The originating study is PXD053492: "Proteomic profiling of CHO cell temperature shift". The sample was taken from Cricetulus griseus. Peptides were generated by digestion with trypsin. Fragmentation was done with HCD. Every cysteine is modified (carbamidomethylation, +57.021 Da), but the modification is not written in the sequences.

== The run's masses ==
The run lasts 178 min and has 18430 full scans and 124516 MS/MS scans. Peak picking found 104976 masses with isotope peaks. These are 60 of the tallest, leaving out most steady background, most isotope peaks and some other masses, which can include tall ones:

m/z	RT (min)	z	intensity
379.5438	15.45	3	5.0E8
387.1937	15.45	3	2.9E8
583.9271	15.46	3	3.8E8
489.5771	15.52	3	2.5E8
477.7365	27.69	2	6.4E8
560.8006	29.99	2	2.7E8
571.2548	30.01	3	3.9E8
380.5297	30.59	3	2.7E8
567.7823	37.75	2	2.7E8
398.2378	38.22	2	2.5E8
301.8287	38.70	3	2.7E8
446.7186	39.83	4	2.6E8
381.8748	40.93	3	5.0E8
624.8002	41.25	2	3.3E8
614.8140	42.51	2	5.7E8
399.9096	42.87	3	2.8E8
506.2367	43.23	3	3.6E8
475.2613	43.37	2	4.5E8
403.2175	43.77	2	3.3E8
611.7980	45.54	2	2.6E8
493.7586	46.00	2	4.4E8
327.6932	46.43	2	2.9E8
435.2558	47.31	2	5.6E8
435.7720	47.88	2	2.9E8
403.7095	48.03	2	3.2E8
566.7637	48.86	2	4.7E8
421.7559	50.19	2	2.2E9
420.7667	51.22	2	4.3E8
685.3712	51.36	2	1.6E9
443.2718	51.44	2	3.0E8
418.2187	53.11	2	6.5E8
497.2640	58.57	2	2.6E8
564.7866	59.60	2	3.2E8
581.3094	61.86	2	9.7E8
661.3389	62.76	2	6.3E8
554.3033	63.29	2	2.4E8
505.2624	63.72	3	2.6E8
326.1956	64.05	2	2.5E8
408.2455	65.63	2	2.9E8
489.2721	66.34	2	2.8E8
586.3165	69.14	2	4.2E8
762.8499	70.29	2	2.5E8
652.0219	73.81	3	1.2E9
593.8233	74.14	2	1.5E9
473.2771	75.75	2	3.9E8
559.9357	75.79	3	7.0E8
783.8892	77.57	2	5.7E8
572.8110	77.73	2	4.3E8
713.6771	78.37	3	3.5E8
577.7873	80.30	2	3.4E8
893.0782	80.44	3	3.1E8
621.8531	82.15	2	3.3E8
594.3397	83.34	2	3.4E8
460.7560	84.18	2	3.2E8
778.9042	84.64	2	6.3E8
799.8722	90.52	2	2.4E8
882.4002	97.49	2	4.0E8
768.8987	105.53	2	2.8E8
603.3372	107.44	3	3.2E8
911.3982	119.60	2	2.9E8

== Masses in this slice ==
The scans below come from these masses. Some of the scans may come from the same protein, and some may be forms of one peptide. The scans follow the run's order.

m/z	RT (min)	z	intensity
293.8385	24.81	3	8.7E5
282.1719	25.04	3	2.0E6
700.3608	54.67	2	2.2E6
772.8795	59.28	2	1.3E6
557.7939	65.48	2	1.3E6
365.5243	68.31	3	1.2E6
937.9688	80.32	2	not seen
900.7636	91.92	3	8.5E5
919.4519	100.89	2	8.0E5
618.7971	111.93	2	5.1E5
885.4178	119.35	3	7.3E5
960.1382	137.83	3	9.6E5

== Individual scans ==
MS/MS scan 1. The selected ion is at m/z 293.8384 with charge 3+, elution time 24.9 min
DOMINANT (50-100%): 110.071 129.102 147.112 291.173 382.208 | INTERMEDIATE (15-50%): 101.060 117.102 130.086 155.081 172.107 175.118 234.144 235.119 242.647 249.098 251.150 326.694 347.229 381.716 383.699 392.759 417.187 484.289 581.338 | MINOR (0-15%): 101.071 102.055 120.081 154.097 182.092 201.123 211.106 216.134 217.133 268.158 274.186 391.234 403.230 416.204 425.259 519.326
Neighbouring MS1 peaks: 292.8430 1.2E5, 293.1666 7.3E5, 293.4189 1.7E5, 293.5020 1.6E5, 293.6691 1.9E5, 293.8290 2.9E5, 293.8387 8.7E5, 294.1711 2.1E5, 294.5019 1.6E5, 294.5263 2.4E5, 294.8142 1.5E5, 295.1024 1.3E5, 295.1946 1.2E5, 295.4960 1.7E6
Best candidate: VQAPHLSK (99%)
Source protein: Rho GTPase-activating protein 18 (LOC103158731, A0A8C2LG22)
Peak labels: {"101.071": "imm(Q)", "110.071": "imm(H)", "129.102": "y1-H2O", "130.086": "y1-NH3", "147.112": "y1", "201.123": "internal LS", "211.106": "b2-NH3", "216.134": "y2-H2O", "234.144": "y2", "235.119": "internal PH", "242.647": "y4^2", "251.150": "internal HL", "291.173": "y5^2", "326.694": "y6^2", "347.229": "y3", "381.716": "y7-H2O^2", "382.208": "y7-NH3^2", "484.289": "y4", "581.338": "y5"}

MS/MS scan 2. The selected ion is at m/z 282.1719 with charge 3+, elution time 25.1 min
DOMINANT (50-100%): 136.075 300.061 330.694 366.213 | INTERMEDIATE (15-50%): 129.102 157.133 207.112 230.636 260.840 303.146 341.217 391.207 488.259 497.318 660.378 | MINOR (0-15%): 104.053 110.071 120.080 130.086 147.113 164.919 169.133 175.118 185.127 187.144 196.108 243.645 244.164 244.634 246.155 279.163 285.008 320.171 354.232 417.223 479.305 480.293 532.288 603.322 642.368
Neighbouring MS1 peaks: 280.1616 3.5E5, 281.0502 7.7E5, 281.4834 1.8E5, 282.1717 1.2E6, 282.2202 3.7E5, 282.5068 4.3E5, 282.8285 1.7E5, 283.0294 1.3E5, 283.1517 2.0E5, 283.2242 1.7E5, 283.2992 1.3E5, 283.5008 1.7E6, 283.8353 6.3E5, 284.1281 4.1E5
Best candidate: LAYRPPK (99%)
Source protein: Cytochrome c1, heme protein, mitochondrial (LOC100766032, A0A8C2M4Y2)
Peak labels: {"129.102": "y1-H2O", "130.086": "y1-NH3", "136.075": "imm(Y)", "147.113": "y1", "157.133": "a2", "185.127": "b2", "243.645": "b4-H2O^2", "244.164": "y2", "320.171": "internal YR", "330.694": "y5^2", "341.217": "y3", "366.213": "y6^2", "391.207": "internal AYR", "417.223": "internal YRP", "479.305": "y4-H2O", "480.293": "y4-NH3", "488.259": "internal AYRP", "497.318": "y4", "660.378": "y5"}

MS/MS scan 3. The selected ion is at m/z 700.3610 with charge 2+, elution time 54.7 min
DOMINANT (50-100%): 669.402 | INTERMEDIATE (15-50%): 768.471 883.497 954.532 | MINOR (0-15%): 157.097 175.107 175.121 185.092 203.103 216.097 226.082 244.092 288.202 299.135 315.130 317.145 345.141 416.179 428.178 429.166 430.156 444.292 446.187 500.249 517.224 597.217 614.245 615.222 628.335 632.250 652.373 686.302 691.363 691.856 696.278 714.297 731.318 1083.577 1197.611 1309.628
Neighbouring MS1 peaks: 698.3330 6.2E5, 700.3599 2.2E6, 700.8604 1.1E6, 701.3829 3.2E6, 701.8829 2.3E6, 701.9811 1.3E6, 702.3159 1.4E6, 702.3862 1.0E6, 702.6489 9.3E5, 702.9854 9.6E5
Best candidate: TTNEADVPQGVIR (99%)
Source protein: Rho GTPase-activating protein 18 (LOC103158731, A0A8C2LG22)
Peak labels: {"157.097": "internal GV", "175.107": "a2", "175.121": "y1", "185.092": "b2-H2O", "203.103": "b2", "216.097": "internal TN", "226.082": "internal NE-H2O", "244.092": "internal NE", "288.202": "y2", "299.135": "b3-H2O", "315.130": "internal NEA", "317.145": "b3", "345.141": "internal TNE", "416.179": "internal TNEA", "428.178": "b4-H2O", "430.156": "internal NEAD", "444.292": "y4", "446.187": "b4", "517.224": "b5", "614.245": "b6-H2O", "615.222": "b6-NH3", "632.250": "b6", "652.373": "y6-NH3", "669.402": "y6", "714.297": "b7-NH3", "731.318": "b7", "768.471": "y7", "883.497": "y8", "954.532": "y9", "1083.577": "y10", "1197.611": "y11"}

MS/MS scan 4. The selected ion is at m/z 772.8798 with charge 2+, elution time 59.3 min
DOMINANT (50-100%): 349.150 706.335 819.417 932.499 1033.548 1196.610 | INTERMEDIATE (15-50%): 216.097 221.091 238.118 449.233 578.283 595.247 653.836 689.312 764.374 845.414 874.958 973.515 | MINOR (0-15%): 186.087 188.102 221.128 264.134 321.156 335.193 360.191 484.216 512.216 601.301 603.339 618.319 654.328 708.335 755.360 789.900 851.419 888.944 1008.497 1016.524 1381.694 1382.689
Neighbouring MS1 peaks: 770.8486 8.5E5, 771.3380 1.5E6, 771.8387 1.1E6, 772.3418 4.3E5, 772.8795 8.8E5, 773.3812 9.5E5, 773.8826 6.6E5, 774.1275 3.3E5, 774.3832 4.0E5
Best candidate: YGQYTIIQENSTK (99%)
Source protein: Rho GTPase-activating protein 18 (LOC103158731, A0A8C2LG22)
Peak labels: {"186.087": "internal GQ", "221.091": "b2", "321.156": "a3", "335.193": "y3", "349.150": "b3", "449.233": "y4", "484.216": "a4", "512.216": "b4", "578.283": "y5", "595.247": "b5-H2O", "653.836": "y11-H2O^2", "654.328": "y11-NH3^2", "689.312": "y6-NH3", "706.335": "y6", "708.335": "b6-H2O", "764.374": "parent-NH3^2", "819.417": "y7", "932.499": "y8", "1016.524": "y9-NH3", "1033.548": "y9", "1196.610": "y10", "1381.694": "y12", "1382.689": "y12 iso1"}

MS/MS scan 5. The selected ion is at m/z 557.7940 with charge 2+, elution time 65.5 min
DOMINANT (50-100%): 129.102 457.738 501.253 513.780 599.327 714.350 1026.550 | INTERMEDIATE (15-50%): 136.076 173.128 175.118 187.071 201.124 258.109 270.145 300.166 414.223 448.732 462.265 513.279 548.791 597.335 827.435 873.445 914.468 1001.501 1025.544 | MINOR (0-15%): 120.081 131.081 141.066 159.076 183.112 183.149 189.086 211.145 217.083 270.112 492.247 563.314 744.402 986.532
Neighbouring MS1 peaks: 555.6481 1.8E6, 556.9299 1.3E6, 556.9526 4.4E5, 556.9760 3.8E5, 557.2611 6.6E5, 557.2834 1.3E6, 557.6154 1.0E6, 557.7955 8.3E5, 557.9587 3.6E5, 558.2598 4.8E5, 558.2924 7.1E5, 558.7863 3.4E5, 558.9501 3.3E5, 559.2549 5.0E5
Best candidate: LSSLDHSSIR (99%)
Source protein: Cytochrome c1, heme protein, mitochondrial (LOC100766032, A0A8C2M4Y2)
Peak labels: {"173.128": "a2", "175.118": "y1", "183.112": "b2-H2O", "201.124": "b2", "270.145": "b3-H2O", "300.166": "y5^2", "414.223": "y7^2", "448.732": "y8-H2O^2", "457.738": "y8^2", "462.265": "y4", "492.247": "y9-H2O^2", "501.253": "y9^2", "548.791": "parent-H2O^2", "599.327": "y5", "714.350": "y6", "827.435": "y7", "914.468": "y8", "1001.501": "y9"}

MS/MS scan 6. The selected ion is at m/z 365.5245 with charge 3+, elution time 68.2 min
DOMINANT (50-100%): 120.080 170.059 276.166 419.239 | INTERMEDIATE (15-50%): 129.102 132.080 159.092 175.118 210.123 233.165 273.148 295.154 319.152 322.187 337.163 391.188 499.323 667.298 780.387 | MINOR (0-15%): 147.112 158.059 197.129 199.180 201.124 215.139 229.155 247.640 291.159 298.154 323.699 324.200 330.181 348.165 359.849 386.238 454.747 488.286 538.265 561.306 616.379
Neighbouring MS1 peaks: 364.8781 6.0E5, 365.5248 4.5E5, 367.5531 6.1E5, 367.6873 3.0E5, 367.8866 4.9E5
Best candidate: WKLEFDTR (99%)
Source protein: NADH dehydrogenase [ubiquinone] iron-sulfur protein 4, mitochondrial (Ndufs4, A0A8C2N0L0)
Peak labels: {"120.080": "imm(F)", "159.092": "imm(W)", "175.118": "y1", "276.166": "y2", "298.154": "b2-NH3", "359.849": "parent-NH3^3", "391.188": "y3", "454.747": "y7^2", "538.265": "y4", "667.298": "y5", "780.387": "y6"}

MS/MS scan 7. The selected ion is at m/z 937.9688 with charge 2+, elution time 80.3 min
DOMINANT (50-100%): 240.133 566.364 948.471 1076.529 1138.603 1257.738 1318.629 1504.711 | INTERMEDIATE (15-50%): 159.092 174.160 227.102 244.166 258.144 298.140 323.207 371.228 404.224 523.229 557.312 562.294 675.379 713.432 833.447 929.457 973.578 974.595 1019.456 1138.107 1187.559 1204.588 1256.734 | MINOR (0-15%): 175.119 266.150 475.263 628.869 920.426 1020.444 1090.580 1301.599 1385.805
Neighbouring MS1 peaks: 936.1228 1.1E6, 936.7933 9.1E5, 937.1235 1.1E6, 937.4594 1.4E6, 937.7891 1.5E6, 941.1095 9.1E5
Best candidate: GSLLWNQQDGTLSATQR (99%)
Source protein: a variant or close relative of ER membrane protein complex subunit 10 (A0A8C2LY30)
Peak labels: {"159.092": "imm(W)", "175.119": "y1", "240.133": "b3-H2O", "258.144": "b3", "371.228": "b4", "404.224": "y3", "475.263": "y4", "557.312": "b5", "562.294": "y5", "675.379": "y6", "833.447": "y8", "929.457": "parent-NH3^2", "948.471": "y9", "1076.529": "y10", "1187.559": "y11-NH3", "1204.588": "y11", "1301.599": "y12-NH3", "1318.629": "y12", "1504.711": "y13"}

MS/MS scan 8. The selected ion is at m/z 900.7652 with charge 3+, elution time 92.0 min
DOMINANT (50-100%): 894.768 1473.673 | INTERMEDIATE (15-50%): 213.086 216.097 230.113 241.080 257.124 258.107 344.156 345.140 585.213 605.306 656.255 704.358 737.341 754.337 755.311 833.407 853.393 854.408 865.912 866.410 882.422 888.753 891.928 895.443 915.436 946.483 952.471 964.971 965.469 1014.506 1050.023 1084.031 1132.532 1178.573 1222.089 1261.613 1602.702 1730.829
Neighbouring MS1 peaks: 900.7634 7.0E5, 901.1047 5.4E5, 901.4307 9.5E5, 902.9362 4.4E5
Best candidate: QESQEAVVVKEPDEGELEEEWLK (99%)
Source protein: Rho GTPase-activating protein 18 (LOC103158731, A0A8C2LG22)
Peak labels: {"213.086": "internal PD", "216.097": "internal SQ", "230.113": "a2", "241.080": "b2-NH3", "258.107": "b2", "345.140": "b3", "585.213": "b5-NH3", "605.306": "b11-H2O^2", "656.255": "b6-NH3", "704.358": "y5", "737.341": "y12^2", "754.337": "b7-H2O", "755.311": "b7-NH3", "833.407": "y6", "853.393": "b8-H2O", "865.912": "y14^2", "866.410": "y14^2 iso1", "894.768": "parent-H2O^3", "915.436": "y15^2", "946.483": "y7", "952.471": "b9-H2O", "964.971": "y16^2", "1014.506": "y17^2", "1050.023": "y18^2", "1132.532": "y9", "1178.573": "y20^2", "1222.089": "y21^2", "1473.673": "y12", "1602.702": "y13", "1730.829": "y14"}

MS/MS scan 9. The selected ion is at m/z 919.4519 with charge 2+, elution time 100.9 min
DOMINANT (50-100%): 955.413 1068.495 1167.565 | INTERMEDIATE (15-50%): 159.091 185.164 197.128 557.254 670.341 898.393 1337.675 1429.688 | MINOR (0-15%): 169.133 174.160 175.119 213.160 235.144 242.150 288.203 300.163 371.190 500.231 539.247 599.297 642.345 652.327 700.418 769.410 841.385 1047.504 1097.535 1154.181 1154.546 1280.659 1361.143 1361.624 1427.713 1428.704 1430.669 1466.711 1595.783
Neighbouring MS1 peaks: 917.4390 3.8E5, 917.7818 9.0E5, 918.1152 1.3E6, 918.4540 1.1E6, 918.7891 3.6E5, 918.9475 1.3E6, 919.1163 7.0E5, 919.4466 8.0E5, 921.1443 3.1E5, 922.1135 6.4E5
Best candidate: no reliable match

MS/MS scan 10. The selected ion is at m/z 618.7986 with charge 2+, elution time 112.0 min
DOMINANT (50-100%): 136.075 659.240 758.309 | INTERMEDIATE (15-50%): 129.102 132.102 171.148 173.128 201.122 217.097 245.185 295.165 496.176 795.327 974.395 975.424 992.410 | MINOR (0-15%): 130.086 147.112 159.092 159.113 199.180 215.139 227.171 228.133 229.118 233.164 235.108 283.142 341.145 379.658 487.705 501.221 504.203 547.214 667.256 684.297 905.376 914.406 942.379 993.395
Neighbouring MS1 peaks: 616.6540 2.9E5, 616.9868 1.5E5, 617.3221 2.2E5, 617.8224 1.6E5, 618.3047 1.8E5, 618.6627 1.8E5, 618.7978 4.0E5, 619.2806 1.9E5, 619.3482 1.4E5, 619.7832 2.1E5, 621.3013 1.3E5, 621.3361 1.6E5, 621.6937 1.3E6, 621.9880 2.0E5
Best candidate: HGGEDYVFSLL (99%)
Source protein: Cytochrome c1, heme protein, mitochondrial (LOC100766032, A0A8C2M4Y2)
Peak labels: {"132.102": "y1", "136.075": "imm(Y)", "173.128": "internal SL-CO", "201.122": "internal SL", "217.097": "internal FS-H2O", "235.108": "internal FS", "245.185": "y2", "379.658": "b7^2", "487.705": "b9-H2O^2", "496.176": "b5", "659.240": "b6", "758.309": "b7", "905.376": "b8", "974.395": "b9-H2O", "992.410": "b9"}

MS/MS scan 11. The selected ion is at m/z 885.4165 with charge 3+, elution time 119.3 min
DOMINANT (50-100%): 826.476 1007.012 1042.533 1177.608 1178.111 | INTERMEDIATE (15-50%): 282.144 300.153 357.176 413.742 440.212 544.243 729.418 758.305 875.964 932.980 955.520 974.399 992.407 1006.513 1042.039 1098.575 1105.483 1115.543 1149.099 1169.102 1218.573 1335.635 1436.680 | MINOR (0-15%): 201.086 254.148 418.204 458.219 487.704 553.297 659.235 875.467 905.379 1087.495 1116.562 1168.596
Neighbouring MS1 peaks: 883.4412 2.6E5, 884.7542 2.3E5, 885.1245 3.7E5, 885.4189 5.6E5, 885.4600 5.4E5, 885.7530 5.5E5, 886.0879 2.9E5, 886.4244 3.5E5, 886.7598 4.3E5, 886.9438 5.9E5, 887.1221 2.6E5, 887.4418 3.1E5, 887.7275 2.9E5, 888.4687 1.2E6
Against scan 10, this peptide measures about 1417.65 Da heavier. Recurring here: that scan's b6, b7, b8 and b9.
Best candidate: HGGEDYVFSLLTGYCEPPTGVSLR (90%)
Source protein: Cytochrome c1, heme protein, mitochondrial (LOC100766032, A0A8C2M4Y2)
Peak labels: {"413.742": "y8^2", "487.704": "b9-H2O^2", "544.243": "b10-H2O^2", "659.235": "b6", "729.418": "y7", "758.305": "b7", "826.476": "y8", "905.379": "b8", "955.520": "y9", "974.399": "b9-H2O", "992.407": "b9", "1087.495": "b10-H2O", "1105.483": "b10", "1115.543": "y10", "1218.573": "b11", "1335.635": "y12", "1436.680": "y13"}

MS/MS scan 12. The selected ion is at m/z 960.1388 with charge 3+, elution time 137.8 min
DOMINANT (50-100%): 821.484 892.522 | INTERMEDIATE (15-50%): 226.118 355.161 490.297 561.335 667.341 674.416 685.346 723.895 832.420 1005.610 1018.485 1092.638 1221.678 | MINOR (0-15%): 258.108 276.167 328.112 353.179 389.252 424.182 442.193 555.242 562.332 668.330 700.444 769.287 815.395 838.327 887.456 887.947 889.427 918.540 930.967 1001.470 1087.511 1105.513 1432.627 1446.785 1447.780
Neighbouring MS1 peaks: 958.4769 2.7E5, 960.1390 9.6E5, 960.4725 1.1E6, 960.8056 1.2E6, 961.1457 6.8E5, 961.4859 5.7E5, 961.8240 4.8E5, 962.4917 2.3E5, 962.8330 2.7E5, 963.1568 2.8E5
Best candidate: EAGLSNLFGESPDDPQESIAFLATLTR (99%)
Source protein: Rho GTPase-activating protein 18 (LOC103158731, A0A8C2LG22)
Peak labels: {"226.118": "internal PQ", "258.108": "b3", "276.167": "y2", "328.112": "internal PDD", "353.179": "b4-H2O", "355.161": "internal PQE", "389.252": "y3", "442.193": "internal PQES", "490.297": "y4", "555.242": "b6-NH3", "561.335": "y5", "667.341": "b7-H2O", "668.330": "b7-NH3", "674.416": "y6", "685.346": "b7", "723.895": "y13^2", "815.395": "b8-NH3", "821.484": "y7", "832.420": "b8", "887.456": "y16^2", "889.427": "b9", "892.522": "y8", "930.967": "y17^2", "1001.470": "b10-NH3", "1005.610": "y9", "1018.485": "b10", "1087.511": "b11-H2O", "1092.638": "y10", "1105.513": "b11", "1221.678": "y11", "1432.627": "b14", "1446.785": "y13", "1447.780": "y13 iso1"}

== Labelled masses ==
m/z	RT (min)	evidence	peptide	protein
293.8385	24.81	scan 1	VQAPHLSK	Rho GTPase-activating protein 18 (A0A8C2LG22)
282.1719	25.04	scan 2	LAYRPPK	Cytochrome c1, heme protein, mitochondrial (A0A8C2M4Y2)
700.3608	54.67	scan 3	TTNEADVPQGVIR	Rho GTPase-activating protein 18 (A0A8C2LG22)
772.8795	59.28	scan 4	YGQYTIIQENSTK	Rho GTPase-activating protein 18 (A0A8C2LG22)
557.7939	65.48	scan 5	LSSLDHSSIR	Cytochrome c1, heme protein, mitochondrial (A0A8C2M4Y2)
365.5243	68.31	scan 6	WKLEFDTR	Ndufs4
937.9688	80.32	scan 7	GSLLWNQQDGTLSATQR	a variant or close relative of ER membrane protein complex subunit 10 (A0A8C2LY30)
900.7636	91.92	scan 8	QESQEAVVVKEPDEGELEEEWLK	Rho GTPase-activating protein 18 (A0A8C2LG22)
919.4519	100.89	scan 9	unassigned	-
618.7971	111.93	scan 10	HGGEDYVFSLL	Cytochrome c1, heme protein, mitochondrial (A0A8C2M4Y2)
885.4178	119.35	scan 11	HGGEDYVFSLLTGYCEPPTGVSLR	Cytochrome c1, heme protein, mitochondrial (A0A8C2M4Y2)
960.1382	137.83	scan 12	EAGLSNLFGESPDDPQESIAFLATLTR	Rho GTPase-activating protein 18 (A0A8C2LG22)

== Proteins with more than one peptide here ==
- Scans 1, 3, 4, 8 and 12: 5 peptides of Rho GTPase-activating protein 18 (LOC103158731, A0A8C2LG22). These scans cover residues 41-53, 92-141 and 571-591 of its 666 residues.
- Scans 2, 5, 10 and 11: 4 peptides of Cytochrome c1, heme protein, mitochondrial (LOC100766032, A0A8C2M4Y2). These scans cover residues 102-111, 205-228 and 319-325 of its 325 residues.